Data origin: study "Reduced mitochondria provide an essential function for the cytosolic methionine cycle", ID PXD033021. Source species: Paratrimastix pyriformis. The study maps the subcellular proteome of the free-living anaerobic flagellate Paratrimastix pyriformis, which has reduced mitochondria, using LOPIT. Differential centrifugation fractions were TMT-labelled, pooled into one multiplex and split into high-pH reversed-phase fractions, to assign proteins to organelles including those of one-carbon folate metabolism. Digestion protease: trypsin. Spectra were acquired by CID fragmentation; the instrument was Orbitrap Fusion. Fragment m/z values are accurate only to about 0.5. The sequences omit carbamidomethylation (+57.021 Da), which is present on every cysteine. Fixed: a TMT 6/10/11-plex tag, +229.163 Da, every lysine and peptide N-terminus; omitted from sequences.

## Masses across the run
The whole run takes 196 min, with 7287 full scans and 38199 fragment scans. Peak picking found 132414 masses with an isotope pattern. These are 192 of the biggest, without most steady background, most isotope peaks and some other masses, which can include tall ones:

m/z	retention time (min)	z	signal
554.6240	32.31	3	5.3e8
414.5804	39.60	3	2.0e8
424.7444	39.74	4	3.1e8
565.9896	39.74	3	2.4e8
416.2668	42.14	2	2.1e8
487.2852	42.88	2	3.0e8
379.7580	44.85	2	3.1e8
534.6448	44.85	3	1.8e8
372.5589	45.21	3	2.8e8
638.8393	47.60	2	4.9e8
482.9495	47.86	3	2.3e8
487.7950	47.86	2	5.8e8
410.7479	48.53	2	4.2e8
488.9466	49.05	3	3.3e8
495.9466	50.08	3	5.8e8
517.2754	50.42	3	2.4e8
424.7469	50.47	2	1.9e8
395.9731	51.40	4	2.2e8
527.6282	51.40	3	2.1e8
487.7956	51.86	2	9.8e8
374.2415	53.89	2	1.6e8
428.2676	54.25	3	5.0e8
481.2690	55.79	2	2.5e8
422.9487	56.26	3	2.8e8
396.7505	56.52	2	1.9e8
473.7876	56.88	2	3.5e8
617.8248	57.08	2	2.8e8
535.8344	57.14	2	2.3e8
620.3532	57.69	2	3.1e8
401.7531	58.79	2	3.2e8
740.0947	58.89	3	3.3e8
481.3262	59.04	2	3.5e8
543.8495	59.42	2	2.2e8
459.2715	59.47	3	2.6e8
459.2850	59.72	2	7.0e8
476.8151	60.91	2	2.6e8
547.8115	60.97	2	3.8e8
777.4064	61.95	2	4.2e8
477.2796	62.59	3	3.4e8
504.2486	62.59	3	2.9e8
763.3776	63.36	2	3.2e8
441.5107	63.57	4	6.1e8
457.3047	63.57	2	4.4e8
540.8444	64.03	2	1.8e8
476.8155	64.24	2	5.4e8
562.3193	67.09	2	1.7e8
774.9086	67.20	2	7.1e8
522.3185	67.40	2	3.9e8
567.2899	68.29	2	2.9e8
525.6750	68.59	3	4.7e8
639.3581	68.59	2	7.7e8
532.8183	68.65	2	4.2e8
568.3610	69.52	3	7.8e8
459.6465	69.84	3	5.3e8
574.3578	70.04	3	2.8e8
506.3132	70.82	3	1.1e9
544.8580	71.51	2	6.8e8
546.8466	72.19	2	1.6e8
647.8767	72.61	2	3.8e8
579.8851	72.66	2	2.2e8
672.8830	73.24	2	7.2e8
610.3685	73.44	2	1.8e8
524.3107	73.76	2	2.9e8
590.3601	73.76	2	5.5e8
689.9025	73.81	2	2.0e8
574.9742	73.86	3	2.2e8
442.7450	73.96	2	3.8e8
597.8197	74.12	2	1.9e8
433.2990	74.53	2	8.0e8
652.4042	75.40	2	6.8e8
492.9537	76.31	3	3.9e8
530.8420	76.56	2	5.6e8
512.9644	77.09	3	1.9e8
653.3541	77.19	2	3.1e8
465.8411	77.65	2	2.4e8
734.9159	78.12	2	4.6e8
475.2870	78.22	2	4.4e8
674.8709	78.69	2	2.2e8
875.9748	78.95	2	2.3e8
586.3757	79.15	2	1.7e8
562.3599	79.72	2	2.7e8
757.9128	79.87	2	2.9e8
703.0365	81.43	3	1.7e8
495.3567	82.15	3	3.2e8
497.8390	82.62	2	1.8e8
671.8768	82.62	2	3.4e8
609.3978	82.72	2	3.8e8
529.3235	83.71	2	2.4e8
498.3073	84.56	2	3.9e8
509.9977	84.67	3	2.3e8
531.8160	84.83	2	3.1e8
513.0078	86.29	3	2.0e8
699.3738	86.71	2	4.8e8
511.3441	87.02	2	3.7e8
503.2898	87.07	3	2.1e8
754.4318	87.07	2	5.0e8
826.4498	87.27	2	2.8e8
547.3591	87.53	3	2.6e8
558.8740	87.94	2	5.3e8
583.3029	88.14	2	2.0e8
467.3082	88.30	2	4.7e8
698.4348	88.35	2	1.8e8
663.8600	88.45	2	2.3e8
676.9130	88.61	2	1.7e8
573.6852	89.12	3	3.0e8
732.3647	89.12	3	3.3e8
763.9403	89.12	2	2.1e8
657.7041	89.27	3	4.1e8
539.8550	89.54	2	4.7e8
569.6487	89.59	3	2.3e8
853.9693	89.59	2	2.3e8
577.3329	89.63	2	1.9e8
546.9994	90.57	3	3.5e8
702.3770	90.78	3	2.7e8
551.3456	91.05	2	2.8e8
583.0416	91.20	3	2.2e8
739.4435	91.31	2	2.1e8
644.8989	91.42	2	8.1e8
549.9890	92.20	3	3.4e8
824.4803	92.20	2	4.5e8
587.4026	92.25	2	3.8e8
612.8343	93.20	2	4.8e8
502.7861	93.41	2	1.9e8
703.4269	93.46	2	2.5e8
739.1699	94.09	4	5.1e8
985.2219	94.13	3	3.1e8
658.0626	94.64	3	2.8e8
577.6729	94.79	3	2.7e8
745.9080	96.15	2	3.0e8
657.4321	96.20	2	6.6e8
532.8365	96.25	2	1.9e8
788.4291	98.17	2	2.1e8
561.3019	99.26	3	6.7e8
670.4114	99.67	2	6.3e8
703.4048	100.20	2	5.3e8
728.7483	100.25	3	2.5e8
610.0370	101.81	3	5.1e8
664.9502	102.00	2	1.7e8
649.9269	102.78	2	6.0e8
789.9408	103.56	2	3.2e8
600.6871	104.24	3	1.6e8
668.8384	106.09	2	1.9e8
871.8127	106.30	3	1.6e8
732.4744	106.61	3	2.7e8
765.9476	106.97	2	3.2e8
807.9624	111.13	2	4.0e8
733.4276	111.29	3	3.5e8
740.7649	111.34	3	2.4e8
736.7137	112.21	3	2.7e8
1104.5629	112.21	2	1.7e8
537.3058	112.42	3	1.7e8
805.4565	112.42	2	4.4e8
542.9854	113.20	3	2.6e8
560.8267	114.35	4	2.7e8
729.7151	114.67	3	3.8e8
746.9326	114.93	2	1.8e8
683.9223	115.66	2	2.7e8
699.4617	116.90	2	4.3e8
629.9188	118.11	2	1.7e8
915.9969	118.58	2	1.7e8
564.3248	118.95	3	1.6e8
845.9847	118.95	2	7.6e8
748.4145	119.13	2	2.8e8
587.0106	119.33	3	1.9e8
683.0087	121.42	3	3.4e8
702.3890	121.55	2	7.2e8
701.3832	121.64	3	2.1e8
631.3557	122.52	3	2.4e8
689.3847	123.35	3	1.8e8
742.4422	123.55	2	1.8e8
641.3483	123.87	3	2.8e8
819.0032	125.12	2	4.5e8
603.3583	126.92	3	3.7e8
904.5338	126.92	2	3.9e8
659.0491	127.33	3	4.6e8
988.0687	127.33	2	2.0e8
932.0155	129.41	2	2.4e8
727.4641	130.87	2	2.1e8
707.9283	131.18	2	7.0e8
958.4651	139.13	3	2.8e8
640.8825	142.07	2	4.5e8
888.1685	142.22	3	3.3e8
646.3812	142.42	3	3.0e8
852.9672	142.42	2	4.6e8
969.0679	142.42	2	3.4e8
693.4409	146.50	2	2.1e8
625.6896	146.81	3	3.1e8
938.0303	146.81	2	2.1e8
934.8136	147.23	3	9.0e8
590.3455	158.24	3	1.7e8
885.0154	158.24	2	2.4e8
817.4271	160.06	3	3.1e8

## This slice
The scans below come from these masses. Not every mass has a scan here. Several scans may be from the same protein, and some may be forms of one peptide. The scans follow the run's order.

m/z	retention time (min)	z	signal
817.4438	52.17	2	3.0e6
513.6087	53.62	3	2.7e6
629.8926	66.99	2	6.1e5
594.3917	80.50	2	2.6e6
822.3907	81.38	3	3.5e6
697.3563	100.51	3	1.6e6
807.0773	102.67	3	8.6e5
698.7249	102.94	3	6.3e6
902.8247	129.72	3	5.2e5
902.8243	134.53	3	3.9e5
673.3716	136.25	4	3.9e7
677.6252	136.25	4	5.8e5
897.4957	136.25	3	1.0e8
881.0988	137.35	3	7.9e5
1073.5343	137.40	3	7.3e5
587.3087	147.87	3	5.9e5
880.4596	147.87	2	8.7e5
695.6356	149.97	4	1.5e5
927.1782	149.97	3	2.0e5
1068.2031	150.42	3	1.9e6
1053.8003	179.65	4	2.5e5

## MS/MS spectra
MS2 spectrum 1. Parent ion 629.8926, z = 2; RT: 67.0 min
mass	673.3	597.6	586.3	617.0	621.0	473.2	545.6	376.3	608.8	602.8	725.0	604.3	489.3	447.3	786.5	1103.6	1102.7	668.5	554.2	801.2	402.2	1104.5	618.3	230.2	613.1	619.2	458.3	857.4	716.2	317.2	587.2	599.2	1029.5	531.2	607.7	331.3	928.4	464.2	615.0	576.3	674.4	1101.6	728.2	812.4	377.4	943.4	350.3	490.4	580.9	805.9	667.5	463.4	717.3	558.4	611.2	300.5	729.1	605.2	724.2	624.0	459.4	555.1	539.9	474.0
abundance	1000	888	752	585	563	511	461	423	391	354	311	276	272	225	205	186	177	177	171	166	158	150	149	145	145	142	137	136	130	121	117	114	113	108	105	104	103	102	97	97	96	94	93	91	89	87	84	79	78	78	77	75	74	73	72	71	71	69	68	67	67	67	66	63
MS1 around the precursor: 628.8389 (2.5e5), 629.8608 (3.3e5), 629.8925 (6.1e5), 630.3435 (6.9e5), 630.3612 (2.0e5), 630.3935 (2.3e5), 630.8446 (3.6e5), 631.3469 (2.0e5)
Fragment ions: b1+ at 331.3, y1+ at 376.3, y1+ 13C at 377.4, b2+ at 402.2, y2+ at 447.3, b3+ at 473.2, b3+ 13C at 474.0, y3+ at 576.3, b4+ at 586.3, b4+ 13C at 587.2, parent-H2O++ at 621.0, y4+ at 673.3, y4+ 13C at 674.4, y5+ at 786.5, b6+ at 812.4, y6+ at 857.4, y7+ at 928.4
Peptide matches: {"TAALPEAK": "secure, 99%"}
Source protein: Acetyl-CoA synthetase (PAPYR_1269, A0ABQ8UX06)

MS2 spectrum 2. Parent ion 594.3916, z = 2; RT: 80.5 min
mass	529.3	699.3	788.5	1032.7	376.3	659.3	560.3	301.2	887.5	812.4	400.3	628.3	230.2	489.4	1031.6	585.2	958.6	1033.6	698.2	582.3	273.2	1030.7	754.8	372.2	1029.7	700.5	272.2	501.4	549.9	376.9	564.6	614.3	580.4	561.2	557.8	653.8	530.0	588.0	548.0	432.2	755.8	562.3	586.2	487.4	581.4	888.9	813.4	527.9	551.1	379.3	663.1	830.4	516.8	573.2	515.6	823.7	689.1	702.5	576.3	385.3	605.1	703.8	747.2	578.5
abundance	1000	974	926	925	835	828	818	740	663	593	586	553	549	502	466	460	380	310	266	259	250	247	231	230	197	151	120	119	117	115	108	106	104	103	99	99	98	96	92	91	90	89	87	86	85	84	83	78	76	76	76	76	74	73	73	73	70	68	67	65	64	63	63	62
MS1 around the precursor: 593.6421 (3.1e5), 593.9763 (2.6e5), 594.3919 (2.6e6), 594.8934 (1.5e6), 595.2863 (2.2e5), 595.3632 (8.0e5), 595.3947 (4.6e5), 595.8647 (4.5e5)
Fragment ions: a1+ at 273.2, b1+ at 301.2, a2+ at 372.2, y1+ at 376.3, b2+ at 400.3, y2+ at 489.4, a3+ at 501.4, b3+ at 529.3, y3+ at 560.3, y3+ 13C at 561.2, parent-H2O++ at 585.2, b4+ at 628.3, y4+ at 659.3, b5+ at 699.3, y5+ at 788.5, b6+ at 812.4, b6+ 13C at 813.4, y6+ at 887.5
Peptide matches: {"AVEVAIK": "secure, 99%"}
Source protein: Acetyl-CoA synthetase (PAPYR_1269, A0ABQ8UX06)

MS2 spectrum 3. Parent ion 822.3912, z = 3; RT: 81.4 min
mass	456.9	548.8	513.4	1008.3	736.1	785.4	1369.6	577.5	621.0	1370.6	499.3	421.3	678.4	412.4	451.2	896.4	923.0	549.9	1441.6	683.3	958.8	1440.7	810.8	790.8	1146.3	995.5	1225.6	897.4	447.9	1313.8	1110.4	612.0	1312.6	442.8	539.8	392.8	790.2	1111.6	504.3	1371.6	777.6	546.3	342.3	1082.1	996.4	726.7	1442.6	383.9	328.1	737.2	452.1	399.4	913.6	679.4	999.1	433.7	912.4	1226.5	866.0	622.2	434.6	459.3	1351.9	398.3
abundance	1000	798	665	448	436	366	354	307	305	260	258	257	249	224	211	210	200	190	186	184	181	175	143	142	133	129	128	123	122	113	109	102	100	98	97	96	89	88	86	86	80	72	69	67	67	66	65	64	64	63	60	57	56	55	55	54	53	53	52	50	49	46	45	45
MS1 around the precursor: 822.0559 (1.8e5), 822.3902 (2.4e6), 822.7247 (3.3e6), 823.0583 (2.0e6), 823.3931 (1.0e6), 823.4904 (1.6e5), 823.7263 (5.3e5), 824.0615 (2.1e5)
Fragment ions: b5++ at 342.3, b6++ at 392.8, b7++ at 421.3, y3+ at 451.2, y3+ 13C at 452.1, b8++ at 456.9, b3+ at 459.3, b9++ at 513.4, b4+ at 546.3, b10++ at 548.8, b11++ at 577.5, b12-H2O++ at 612.0, b12++ at 621.0, b13++ at 678.4, b5+ at 683.3, b14-H2O++ at 726.7, b14++ at 736.1, y14++ at 777.6, b15++ at 785.4, y7+ at 896.4, y7+ 13C at 897.4, b8+ at 912.4, b17++ at 923.0, b18++ at 958.8, y8+ at 995.5, y8+ 13C at 996.4, b19-H2O++ at 999.1, b19++ at 1008.3, y9+ at 1110.4, y9+ 13C at 1111.6, b21++ at 1146.3, y10+ at 1225.6, y10+ 13C at 1226.5, y11+ at 1312.6, y12+ at 1369.6, y12+ 13C at 1370.6, y13+ at 1440.7, y13+ 13C at 1441.6
Peptide matches: {"AASSHTGALAGSDDVCDAVFER": "secure, 99%"}
Source protein: Acetyl-CoA synthetase (PAPYR_1269, A0ABQ8UX06)

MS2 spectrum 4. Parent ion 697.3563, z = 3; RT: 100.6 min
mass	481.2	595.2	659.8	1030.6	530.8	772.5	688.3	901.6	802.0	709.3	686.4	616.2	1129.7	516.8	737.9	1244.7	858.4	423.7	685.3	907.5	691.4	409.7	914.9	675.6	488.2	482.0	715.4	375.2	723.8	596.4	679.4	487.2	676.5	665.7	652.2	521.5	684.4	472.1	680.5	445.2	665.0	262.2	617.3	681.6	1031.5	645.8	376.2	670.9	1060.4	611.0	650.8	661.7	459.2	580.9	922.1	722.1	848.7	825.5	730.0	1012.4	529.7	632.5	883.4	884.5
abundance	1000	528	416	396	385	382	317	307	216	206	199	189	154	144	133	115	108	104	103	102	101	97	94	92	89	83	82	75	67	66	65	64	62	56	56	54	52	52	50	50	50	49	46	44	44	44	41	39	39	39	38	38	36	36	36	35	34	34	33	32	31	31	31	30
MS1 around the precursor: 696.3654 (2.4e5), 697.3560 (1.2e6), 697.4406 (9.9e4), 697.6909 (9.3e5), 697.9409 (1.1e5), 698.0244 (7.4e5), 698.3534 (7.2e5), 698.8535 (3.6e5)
Fragment ions: y2+ at 262.2, y3+ at 375.2, b6++ at 423.7, b7++ at 481.2, y4+ at 488.2, b8++ at 530.8, b3+ or b9++ at 595.2, y5+ at 616.2, y5+ 13C at 617.3, b4+ at 652.2, b10++ at 659.8, b11++ at 688.3, b5+ at 709.3, y6+ at 715.4, b12++ at 737.9, y7+ at 772.5, b13++ at 802.0, b14++ at 858.4, y8+ at 901.6, b15++ at 914.9, y9+ at 1030.6, y9+ 13C at 1031.5, b8+ at 1060.4, y10+ at 1129.7, y11+ at 1244.7
Peptide matches: {"SFMGGHDVEEGVQILSR": "secure, 99%"}
Source protein: Acetyl-CoA synthetase (PAPYR_1269, A0ABQ8UX06)

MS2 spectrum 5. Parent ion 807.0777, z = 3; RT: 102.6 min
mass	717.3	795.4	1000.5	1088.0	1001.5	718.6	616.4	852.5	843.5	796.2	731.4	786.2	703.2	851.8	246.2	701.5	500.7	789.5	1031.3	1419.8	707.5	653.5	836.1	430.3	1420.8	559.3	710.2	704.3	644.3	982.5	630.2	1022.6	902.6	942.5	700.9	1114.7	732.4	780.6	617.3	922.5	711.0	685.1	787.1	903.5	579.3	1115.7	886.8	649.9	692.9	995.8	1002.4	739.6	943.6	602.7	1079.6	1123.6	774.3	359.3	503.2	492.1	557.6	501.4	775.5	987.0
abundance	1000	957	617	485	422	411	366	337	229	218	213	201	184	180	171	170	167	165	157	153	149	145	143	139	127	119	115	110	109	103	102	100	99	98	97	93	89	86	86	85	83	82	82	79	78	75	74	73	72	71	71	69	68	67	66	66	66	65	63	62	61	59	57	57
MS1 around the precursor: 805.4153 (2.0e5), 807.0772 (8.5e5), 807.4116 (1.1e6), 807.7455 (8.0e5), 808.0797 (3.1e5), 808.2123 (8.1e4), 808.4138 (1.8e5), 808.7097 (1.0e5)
Fragment ions: y2+ at 246.2, y3+ at 359.3, y4+ at 430.3, y10++ at 500.7, b2+ at 503.2, y5+ at 559.3, b3+ at 616.4, b3+ 13C at 617.3, y6+ at 630.2, b9++ at 653.5, b10-H2O++ at 701.5, b10++ at 710.2, b4+ at 717.3, y7+ at 731.4, y7+ 13C at 732.4, y14++ at 739.6, b13-H2O++ at 836.1, y16++ at 851.8, y17++ at 902.6, b6+ at 942.5, b6+ 13C at 943.6, y10-H2O+ at 982.5, b16++ at 995.8, y10+ at 1000.5, y10+ 13C at 1001.5, b17++ at 1031.3, b10+ at 1419.8, b10+ 13C at 1420.8
Peptide matches: {"CILTPQDM(+15.99)TNPTATAEAIAR": "secure, 99%"}
Source protein: Acetyl-CoA synthetase (PAPYR_1269, A0ABQ8UX06)

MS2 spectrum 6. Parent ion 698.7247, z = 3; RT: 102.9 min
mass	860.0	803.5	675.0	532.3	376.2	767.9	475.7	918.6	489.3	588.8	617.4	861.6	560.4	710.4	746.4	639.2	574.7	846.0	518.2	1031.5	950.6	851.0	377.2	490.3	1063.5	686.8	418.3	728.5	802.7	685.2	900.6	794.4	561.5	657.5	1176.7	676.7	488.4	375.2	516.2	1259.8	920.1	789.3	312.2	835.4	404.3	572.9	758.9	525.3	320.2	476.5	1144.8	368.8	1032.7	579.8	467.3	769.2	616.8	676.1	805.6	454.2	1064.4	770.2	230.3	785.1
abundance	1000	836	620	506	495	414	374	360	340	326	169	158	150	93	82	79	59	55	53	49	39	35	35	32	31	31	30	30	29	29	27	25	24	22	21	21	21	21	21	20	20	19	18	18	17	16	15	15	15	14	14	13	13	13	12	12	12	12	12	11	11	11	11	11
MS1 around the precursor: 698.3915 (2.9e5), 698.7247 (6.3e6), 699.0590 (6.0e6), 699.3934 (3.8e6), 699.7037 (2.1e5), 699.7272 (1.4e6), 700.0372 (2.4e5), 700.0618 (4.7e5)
Fragment ions: y1+ at 376.2, y1+ 13C at 377.2, b6++ at 418.3, b7++ at 475.7, y2+ at 489.3, y2+ 13C at 490.3, y8++ at 516.2, b8++ at 532.3, y3+ at 560.4, y3+ 13C at 561.5, b9++ at 588.8, b10++ at 617.4, b4+ at 639.2, b11++ at 675.0, b12++ at 710.4, y5+ at 746.4, b13++ at 767.9, b14-H2O++ at 794.4, b14++ at 803.5, b15-H2O++ at 851.0, b15++ at 860.0, y6+ at 861.6, y7+ at 918.6, y8+ at 1031.5, y8+ 13C at 1032.7, b8+ at 1063.5, b8+ 13C at 1064.4, b9+ at 1176.7
Peptide matches: {"SHANPVDILGDADAIK": "secure, 99%"}
Source protein: Acetyl-CoA synthetase (PAPYR_1269, A0ABQ8UX06)

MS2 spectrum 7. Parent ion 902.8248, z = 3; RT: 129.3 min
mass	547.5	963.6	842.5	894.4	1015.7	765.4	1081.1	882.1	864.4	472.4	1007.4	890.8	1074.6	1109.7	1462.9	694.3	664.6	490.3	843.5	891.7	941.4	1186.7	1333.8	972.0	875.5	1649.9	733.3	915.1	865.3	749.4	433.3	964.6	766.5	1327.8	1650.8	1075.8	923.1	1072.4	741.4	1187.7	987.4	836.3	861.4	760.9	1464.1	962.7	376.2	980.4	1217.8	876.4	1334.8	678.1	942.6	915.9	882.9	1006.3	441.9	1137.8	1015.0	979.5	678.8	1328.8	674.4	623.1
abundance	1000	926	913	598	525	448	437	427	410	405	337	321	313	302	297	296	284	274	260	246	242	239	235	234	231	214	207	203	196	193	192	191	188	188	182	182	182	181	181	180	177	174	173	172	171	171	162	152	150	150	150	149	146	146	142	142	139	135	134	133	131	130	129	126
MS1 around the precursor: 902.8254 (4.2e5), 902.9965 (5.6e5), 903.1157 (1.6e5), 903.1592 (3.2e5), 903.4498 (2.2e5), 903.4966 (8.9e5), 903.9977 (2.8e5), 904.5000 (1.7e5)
Fragment ions: y1+ at 376.2, y2+ at 433.3, y3-H2O+ at 472.4, y3+ at 490.3, y4+ or a3+ at 547.5, b12++ at 664.6, b4+ at 674.4, y5+ at 694.3, y6+ at 765.4, y6+ 13C at 766.5, b17++ at 915.1, b18-H2O++ at 962.7, b19++ at 1007.4, b9+ at 1074.6, b9+ 13C at 1075.8, b22++ at 1137.8, b12+ at 1327.8, b12+ 13C at 1328.8
Peptide matches: {"MTIVTNAGGPGVLTTDALAM(+15.99)GGGK": "probable, 90%"}
Source protein: Acetyl-CoA synthetase (PAPYR_1269, A0ABQ8UX06)

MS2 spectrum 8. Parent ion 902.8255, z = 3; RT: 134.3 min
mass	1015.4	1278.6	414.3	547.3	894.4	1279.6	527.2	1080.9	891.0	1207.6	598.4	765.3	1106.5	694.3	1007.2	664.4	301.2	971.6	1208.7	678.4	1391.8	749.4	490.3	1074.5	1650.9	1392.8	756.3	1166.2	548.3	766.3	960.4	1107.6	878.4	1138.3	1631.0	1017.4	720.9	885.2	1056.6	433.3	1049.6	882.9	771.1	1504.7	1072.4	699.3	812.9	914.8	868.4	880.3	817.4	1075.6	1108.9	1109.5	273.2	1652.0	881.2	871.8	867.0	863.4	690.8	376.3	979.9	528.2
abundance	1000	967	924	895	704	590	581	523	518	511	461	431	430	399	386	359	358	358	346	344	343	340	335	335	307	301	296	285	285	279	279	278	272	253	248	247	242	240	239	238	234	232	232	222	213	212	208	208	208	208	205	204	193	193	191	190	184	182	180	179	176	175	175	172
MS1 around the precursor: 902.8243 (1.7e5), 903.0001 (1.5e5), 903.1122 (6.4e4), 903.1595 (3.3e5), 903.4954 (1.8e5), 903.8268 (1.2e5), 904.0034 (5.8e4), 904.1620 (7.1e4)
Same precursor as scan 7, but 5 min later. Shared peaks include scan 7's b12++, b17++, b19++, y1+, y2+, y3+, y5+ and y6+.
Fragment ions: y1+ at 376.3, y2+ at 433.3, y3+ at 490.3, y4+ at 547.3, y4+ 13C at 548.3, b12++ at 664.4, y12++ at 690.8, y5+ at 694.3, b13++ at 720.9, y6+ at 765.3, y6+ 13C at 766.3, b15-H2O++ at 812.9, y15++ at 817.4, y7+ at 878.4, b17++ at 914.8, b7+ at 960.4, b18++ at 971.6, b19++ at 1007.2, b8+ or y20++ at 1017.4, b9+ at 1074.5, b9+ 13C at 1075.6, b20++ at 1080.9, b21++ at 1108.9, b23++ at 1166.2
Peptide matches: {"MTIVTNAGGPGVLTTDALAM(+15.99)GGGK": "probable, 90%"}
Source protein: Acetyl-CoA synthetase (PAPYR_1269, A0ABQ8UX06)

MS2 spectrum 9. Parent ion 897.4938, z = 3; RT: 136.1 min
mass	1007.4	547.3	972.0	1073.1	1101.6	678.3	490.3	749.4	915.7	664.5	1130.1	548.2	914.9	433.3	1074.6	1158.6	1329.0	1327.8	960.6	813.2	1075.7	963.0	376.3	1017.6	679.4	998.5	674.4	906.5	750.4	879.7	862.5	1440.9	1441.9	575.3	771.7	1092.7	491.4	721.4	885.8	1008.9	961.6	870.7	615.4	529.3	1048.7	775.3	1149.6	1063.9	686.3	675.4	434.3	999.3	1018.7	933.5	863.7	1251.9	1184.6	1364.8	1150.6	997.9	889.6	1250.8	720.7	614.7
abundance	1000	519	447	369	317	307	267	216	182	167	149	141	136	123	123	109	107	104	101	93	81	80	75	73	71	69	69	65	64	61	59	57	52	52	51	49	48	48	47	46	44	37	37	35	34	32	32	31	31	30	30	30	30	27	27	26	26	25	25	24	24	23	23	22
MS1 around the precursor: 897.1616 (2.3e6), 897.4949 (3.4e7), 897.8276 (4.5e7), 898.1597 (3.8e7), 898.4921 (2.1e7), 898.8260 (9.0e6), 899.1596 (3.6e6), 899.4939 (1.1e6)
Relative to scan 7, the neutral mass is about 15.99 Da lighter. The peaks in common include scan 7's b9+, b12+, b12++, b17++, b19++, y1+, y2+ and y3+. Shifted by that mass: scan 7's y5+ to 678.3, y6+ to 749.4.
Fragment ions: y1+ at 376.3, y2+ at 433.3, y3+ at 490.3, y3+ 13C at 491.4, y4-H2O+ at 529.3, y4+ at 547.3, y4+ 13C at 548.2, b3+ at 575.3, b12++ at 664.5, b4+ at 674.4, b4+ 13C at 675.4, y5+ at 678.3, y5+ 13C at 679.4, y6+ at 749.4, y6+ 13C at 750.4, b5+ at 775.3, b15-H2O++ at 813.2, y7+ at 862.5, b6+ at 889.6, b17++ at 914.9, y8+ at 933.5, b7+ at 960.6, b7+ 13C at 961.6, b18-H2O++ or b18-NH3++ at 963.0, b18++ at 972.0, b19++ at 1007.4, b8+ at 1017.6, b8+ 13C at 1018.7, y9+ at 1048.7, b9+ at 1074.6, b9+ 13C at 1075.7, b21++ at 1101.6, y10+ at 1149.6, y10+ 13C at 1150.6, b23++ at 1158.6, y11+ at 1250.8, b12+ at 1327.8, b12+ 13C at 1329.0, b13+ at 1440.9, b13+ 13C at 1441.9
Peptide matches: {"MTIVTNAGGPGVLTTDALAMGGGK": "secure, 99%"}
Source protein: Acetyl-CoA synthetase (PAPYR_1269, A0ABQ8UX06)

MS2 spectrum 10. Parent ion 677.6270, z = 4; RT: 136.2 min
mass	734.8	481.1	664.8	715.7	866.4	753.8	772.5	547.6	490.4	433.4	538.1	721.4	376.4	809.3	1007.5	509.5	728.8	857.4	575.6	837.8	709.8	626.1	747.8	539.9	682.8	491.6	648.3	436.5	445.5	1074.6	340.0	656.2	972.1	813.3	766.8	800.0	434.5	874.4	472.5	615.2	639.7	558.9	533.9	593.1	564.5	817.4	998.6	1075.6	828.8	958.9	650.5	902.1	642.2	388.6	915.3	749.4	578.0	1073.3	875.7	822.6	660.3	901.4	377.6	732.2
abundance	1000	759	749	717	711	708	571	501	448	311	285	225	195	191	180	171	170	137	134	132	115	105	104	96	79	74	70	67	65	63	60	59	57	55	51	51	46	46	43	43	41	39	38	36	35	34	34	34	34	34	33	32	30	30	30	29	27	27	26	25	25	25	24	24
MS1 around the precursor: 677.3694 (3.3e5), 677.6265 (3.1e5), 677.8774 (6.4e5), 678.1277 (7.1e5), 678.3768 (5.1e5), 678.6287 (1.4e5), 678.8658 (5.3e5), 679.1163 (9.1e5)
Against scan 8, the neutral mass is about 1.02 Da heavier. Shared peaks include that scan's b12++, b13++, b19++, y1+, y2+, y3+ and y4+.
Fragment ions: y1+ at 376.4, y2+ at 433.4, y2+ 13C at 434.5, y3+ at 490.4, y4+ at 547.6, b3+ at 575.6, b12++ at 664.8, b13++ at 721.4, b15++ at 822.6, b18++ at 972.1, b19++ at 1007.5
Peptide matches: {"MTIVTN(+0.98)AGGPGVLTTDALAM(+15.99)GGGK": "uncertain, 60%", "none of these": "uncertain, 40%"}
Source protein: Acetyl-CoA synthetase (PAPYR_1269, A0ABQ8UX06), if the peptide is right

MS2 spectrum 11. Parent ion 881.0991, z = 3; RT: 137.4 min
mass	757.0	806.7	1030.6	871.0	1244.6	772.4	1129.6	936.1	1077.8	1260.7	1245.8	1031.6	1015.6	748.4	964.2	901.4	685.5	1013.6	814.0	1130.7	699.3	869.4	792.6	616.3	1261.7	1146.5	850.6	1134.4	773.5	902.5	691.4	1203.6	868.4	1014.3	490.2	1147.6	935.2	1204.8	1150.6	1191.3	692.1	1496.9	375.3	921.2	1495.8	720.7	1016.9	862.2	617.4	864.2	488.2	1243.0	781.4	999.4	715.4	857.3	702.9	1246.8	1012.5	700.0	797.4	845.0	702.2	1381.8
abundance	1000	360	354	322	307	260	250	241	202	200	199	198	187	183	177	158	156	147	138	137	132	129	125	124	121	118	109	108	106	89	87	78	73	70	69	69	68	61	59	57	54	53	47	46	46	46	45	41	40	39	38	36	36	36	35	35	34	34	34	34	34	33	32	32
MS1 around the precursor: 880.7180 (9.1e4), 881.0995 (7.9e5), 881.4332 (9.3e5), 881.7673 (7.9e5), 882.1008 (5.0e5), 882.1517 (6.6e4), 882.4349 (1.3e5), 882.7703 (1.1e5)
Compared with scan 4, this peptide measures about 551.23 Da heavier. The peaks in common include that scan's y4+, y5+, y6+, y7+, y8+, y9+, y10+ and y11+. Shifted by that mass, divided by the ion's charge: scan 4's b4+ to 1203.6 (b8+ here), b5+ to 1260.7 (b9+ here), b6++ to 699.3 (b10++ here), b7++ to 757.0 (b11++ here), b8++ to 806.7 (b12++ here).
Fragment ions: y3+ at 375.3, y4+ at 488.2, b2+ at 490.2, y5+ at 616.3, y5+ 13C at 617.4, y12++ at 691.4, b10++ at 699.3, y6+ at 715.4, y14++ at 748.4, b11++ at 757.0, y7+ at 772.4, y7+ 13C at 773.5, b4+ at 781.4, b12-H2O++ at 797.4, b12++ at 806.7, y15++ at 814.0, b5+ at 868.4, b13++ at 871.0, y8+ at 901.4, y8+ 13C at 902.5, b15++ at 964.2, y9-H2O+ at 1012.5, b16++ or y9-NH3+ at 1013.6, b6+ at 1015.6, y9+ at 1030.6, y9+ 13C at 1031.6, b17++ at 1077.8, y10+ at 1129.6, y10+ 13C at 1130.7, b18++ at 1134.4, b7+ at 1146.5, b7+ 13C at 1147.6, b8+ at 1203.6, y11+ at 1244.6, y11+ 13C at 1245.8, b9+ at 1260.7, b9+ 13C at 1261.7, y12+ at 1381.8, y14+ at 1495.8, y14+ 13C at 1496.9
Peptide matches: {"LFMCSFMGGHDVEEGVQILSR": "secure, 99%"}
Source protein: Acetyl-CoA synthetase (PAPYR_1269, A0ABQ8UX06)

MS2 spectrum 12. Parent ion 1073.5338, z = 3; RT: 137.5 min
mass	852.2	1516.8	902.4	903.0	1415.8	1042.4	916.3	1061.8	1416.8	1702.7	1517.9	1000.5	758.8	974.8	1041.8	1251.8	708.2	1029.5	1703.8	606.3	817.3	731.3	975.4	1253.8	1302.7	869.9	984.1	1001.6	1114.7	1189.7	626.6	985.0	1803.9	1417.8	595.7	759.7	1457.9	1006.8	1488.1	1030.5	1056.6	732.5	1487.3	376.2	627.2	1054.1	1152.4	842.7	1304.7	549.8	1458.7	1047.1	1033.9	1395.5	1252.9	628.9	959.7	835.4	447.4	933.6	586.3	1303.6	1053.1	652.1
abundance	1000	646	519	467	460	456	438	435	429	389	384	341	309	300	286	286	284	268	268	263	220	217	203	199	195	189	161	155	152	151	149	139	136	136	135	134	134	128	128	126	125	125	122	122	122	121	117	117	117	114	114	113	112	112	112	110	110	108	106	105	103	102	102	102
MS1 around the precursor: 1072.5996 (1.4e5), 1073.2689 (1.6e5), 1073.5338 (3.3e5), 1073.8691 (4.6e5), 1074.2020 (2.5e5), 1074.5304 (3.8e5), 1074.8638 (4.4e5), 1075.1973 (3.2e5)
Compared with scan 5, this peptide measures about 799.37 Da heavier. Recurring here: scan 5's y7+, y10+, y16++ and y17++. Shifted by that mass, divided by the ion's charge: scan 5's b2+ to 1302.7 (b10+ here), b3+ to 1415.8 (b11+ here), b4+ to 1516.8 (b12+ here), b9++ to 1053.1 (b17++ here), b16++ to 1395.5 (b24++ here).
Fragment ions: y7+ at 731.3, b12++ at 758.8, b6+ at 817.3, y16++ at 852.2, y17++ at 902.4, b7+ at 916.3, y10+ at 1000.5, y10+ 13C at 1001.6, b8+ at 1029.5, b8+ 13C at 1030.5, b17++ at 1053.1, y11+ at 1114.7, y21++ at 1152.4, b9+ at 1189.7, b10+ at 1302.7, b10+ 13C at 1303.6, b24++ at 1395.5, b11+ at 1415.8, b11+ 13C at 1416.8, b26++ at 1487.3, b12+ at 1516.8, b12+ 13C at 1517.9, y16+ at 1702.7, y16+ 13C at 1703.8, y17+ at 1803.9
Peptide matches: {"DANTDAVLCILTPQDM(+15.99)TNPTATAEAIAR": "probable, 90%"}
Source protein: Acetyl-CoA synthetase (PAPYR_1269, A0ABQ8UX06)

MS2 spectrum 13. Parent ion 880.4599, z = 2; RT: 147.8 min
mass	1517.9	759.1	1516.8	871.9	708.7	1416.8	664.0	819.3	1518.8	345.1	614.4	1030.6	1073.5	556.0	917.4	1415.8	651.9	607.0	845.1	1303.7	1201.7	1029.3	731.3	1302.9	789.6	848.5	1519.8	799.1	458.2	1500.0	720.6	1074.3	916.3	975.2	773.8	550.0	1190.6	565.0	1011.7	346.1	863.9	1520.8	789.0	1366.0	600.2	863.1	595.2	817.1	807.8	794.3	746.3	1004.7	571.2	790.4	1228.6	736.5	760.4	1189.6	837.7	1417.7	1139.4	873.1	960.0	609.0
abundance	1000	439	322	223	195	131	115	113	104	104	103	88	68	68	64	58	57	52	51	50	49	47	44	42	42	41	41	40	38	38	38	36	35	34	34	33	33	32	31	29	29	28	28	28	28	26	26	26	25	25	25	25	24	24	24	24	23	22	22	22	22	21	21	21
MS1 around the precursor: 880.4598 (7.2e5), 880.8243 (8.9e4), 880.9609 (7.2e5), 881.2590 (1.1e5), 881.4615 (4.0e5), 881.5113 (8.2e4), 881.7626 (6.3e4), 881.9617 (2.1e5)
Against scan 12, the neutral mass is about 1458.67 Da lighter. Shared peaks include scan 12's b7+, b9+ and b12+.
Fragment ions: y3+ or b1+ at 345.1, y4+ at 458.2, y5+ at 571.2, b4-NH3+ at 614.4, y6+ at 731.3, b5+ at 746.3, b7+ at 916.3, b8-H2O+ at 1011.7, b9+ at 1189.6, b12+ at 1516.8
Peptide matches: {"DANTDAVLCILTPQ": "secure, 98%"}
Source protein: Acetyl-CoA synthetase (PAPYR_1269, A0ABQ8UX06)

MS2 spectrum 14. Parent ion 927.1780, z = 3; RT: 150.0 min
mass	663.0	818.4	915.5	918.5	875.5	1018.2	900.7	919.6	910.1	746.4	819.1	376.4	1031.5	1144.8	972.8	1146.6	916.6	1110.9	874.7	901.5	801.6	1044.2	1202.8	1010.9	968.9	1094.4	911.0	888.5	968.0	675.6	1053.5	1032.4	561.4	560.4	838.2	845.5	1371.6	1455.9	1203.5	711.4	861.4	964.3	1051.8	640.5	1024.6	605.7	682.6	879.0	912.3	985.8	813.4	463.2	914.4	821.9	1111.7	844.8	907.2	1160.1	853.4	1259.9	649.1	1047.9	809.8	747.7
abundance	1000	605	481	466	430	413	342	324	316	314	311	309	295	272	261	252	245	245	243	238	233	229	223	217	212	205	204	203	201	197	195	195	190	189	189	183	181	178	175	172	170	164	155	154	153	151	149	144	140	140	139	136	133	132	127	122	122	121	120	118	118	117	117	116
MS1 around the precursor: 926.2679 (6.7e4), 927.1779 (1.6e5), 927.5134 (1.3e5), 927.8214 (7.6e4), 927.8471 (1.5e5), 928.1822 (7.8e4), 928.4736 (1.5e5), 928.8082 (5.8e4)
Against scan 6, the neutral mass is about 685.36 Da heavier. The peaks in common include that scan's y1+, y3+, y5+, y6+, y7+ and y8+. Moved by the same mass, divided by the ion's charge: scan 6's b7++ to 818.4 (b13++ here), b15++ to 1202.8 (b21++ here).
Fragment ions: y1+ at 376.4, y3+ at 560.4, b9++ at 605.7, b10++ at 663.0, b11++ or b5-H2O+ at 711.4, y5+ at 746.4, b13++ at 818.4, y6+ at 861.4, b6+ at 915.5, b6+ 13C at 916.6, y7+ at 918.5, y7+ 13C at 919.6, y8+ at 1031.5, y8+ 13C at 1032.4, b18-H2O++ at 1044.2, y9+ at 1144.8, b21++ at 1202.8, y12+ at 1455.9
Peptide matches: {"FLPAAWSHANPVDILGDADAIK": "secure, 99%"}
Source protein: Acetyl-CoA synthetase (PAPYR_1269, A0ABQ8UX06)

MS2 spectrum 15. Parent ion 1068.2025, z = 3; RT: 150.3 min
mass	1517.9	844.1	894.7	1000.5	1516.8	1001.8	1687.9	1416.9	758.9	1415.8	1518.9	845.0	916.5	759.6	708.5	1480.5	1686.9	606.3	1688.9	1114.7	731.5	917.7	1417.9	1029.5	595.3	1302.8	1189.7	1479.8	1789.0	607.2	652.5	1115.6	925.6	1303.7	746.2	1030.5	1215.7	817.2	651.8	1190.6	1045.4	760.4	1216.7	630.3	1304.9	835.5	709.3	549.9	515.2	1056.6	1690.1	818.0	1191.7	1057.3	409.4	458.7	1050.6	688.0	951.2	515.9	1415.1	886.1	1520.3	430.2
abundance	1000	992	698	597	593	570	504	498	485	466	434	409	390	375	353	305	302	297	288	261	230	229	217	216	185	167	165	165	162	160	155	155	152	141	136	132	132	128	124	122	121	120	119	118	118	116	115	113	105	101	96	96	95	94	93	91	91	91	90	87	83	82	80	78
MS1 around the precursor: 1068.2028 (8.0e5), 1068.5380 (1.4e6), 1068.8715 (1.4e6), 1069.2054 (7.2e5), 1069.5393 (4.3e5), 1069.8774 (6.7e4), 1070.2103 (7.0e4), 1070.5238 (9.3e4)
Against scan 12, the neutral mass is about 15.99 Da lighter. The peaks in common include scan 12's b9+, b10+, b11+, b12+, b12++, y7+, y10+ and y11+. Moved by the same mass, divided by the ion's charge: scan 12's b17++ to 1045.4, y16+ to 1686.9, y16++ to 844.1, y17++ to 894.7.
Fragment ions: b6++ at 409.4, y4+ at 430.2, b9++ at 595.3, y6+ at 630.3, b11++ at 708.5, y7+ at 731.5, b12++ at 758.9, y16++ at 844.1, y17++ at 894.7, b7+ at 916.5, y18++ at 951.2, y10+ at 1000.5, b8+ at 1029.5, b8+ 13C at 1030.5, b17++ at 1045.4, y11+ at 1114.7, y11+ 13C at 1115.6, b9+ at 1189.7, b9+ 13C at 1190.6, y12+ at 1215.7, y12+ 13C at 1216.7, b10+ at 1302.8, b10+ 13C at 1303.7, b11+ at 1415.8, b11+ 13C at 1416.9, b12+ at 1516.8, y16+ at 1686.9
Peptide matches: {"DANTDAVLCILTPQDMTNPTATAEAIAR": "secure, 99%"}
Source protein: Acetyl-CoA synthetase (PAPYR_1269, A0ABQ8UX06)

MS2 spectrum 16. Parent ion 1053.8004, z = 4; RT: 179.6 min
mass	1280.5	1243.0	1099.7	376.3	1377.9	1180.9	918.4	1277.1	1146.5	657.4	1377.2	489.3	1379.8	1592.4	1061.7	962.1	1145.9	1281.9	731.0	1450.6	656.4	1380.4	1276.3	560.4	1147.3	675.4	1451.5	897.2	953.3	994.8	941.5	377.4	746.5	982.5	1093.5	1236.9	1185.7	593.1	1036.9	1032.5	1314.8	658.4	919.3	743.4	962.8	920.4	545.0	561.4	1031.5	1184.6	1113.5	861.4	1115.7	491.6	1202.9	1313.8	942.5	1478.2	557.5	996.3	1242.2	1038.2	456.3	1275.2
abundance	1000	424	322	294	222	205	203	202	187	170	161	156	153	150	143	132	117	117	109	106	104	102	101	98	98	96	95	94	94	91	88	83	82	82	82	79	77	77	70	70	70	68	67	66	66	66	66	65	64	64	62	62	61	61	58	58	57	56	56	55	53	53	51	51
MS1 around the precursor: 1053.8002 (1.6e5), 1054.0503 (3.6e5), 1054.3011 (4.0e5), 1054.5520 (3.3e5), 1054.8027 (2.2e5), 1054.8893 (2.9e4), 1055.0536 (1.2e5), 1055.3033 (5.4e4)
Fragment ions: y1+ at 376.3, y1+ 13C at 377.4, y2+ at 489.3, y3+ at 560.4, b4+ at 656.4, y4-H2O+ or b11++ at 657.4, y4+ at 675.4, b12++ at 731.0, b5+ at 743.4, y5+ at 746.5, y6+ at 861.4, y7+ at 918.4, y7+ 13C at 919.3, b16++ at 962.1, b8+ at 982.5, y8+ at 1031.5, b18-H2O++ at 1036.9, y18++ at 1061.7, b9+ at 1113.5, y20++ at 1145.9, b10+ at 1184.6, y24++ at 1377.2, y25++ at 1450.6
Peptide matches: {"LAEISPAAMAEFN(+0.98)SFLPAAWSHANPVDILGDADAIK": "uncertain, 45%", "LAEISPAAMAEFNSFLPAAWSHAN(+0.98)PVDILGDADAIK": "outside chance, 35%", "none of these": "outside chance, 20%"}
Localization is not certain.
Source protein: Acetyl-CoA synthetase (PAPYR_1269, A0ABQ8UX06), if the peptide is right

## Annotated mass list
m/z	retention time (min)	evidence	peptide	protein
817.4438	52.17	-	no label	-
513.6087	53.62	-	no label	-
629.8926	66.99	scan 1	TAALPEAK	Acetyl-CoA synthetase (A0ABQ8UX06)
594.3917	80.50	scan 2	AVEVAIK	Acetyl-CoA synthetase (A0ABQ8UX06)
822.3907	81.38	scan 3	AASSHTGALAGSDDVCDAVFER	Acetyl-CoA synthetase (A0ABQ8UX06)
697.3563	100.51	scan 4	SFMGGHDVEEGVQILSR	Acetyl-CoA synthetase (A0ABQ8UX06)
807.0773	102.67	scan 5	CILTPQDM(+15.99)TNPTATAEAIAR	Acetyl-CoA synthetase (A0ABQ8UX06)
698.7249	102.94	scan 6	SHANPVDILGDADAIK	Acetyl-CoA synthetase (A0ABQ8UX06)
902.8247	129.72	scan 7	MTIVTNAGGPGVLTTDALAM(+15.99)GGGK	Acetyl-CoA synthetase (A0ABQ8UX06)
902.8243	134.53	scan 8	MTIVTNAGGPGVLTTDALAM(+15.99)GGGK	Acetyl-CoA synthetase (A0ABQ8UX06)
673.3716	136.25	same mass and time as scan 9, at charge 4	MTIVTNAGGPGVLTTDALAMGGGK	Acetyl-CoA synthetase (A0ABQ8UX06)
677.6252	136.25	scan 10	MTIVTN(+0.98)AGGPGVLTTDALAM(+15.99)GGGK (uncertain)	Acetyl-CoA synthetase (A0ABQ8UX06), if the peptide is right
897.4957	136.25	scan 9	MTIVTNAGGPGVLTTDALAMGGGK	Acetyl-CoA synthetase (A0ABQ8UX06)
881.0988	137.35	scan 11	LFMCSFMGGHDVEEGVQILSR	Acetyl-CoA synthetase (A0ABQ8UX06)
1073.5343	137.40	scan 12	DANTDAVLCILTPQDM(+15.99)TNPTATAEAIAR	Acetyl-CoA synthetase (A0ABQ8UX06)
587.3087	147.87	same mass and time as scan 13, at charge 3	DANTDAVLCILTPQ	Acetyl-CoA synthetase (A0ABQ8UX06)
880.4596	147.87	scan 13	DANTDAVLCILTPQ	Acetyl-CoA synthetase (A0ABQ8UX06)
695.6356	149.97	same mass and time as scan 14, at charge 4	FLPAAWSHANPVDILGDADAIK	Acetyl-CoA synthetase (A0ABQ8UX06)
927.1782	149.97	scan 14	FLPAAWSHANPVDILGDADAIK	Acetyl-CoA synthetase (A0ABQ8UX06)
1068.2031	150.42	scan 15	DANTDAVLCILTPQDMTNPTATAEAIAR	Acetyl-CoA synthetase (A0ABQ8UX06)
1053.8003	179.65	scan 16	LAEISPAAMAEFN(+0.98)SFLPAAWSHANPVDILGDADAIK (only a guess)	Acetyl-CoA synthetase (A0ABQ8UX06), if the peptide is right

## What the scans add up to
- Scans 1, 2, 3, 4, 5, 6, 7, 8, 9, 11, 12, 13, 14 and 15: 11 peptides of Acetyl-CoA synthetase (PAPYR_1269, A0ABQ8UX06). These scans cover residues 382-403, 433-456, 471-492, 496-538 and 541-561 of its 862 residues. Scans 10 and 16 may belong here too.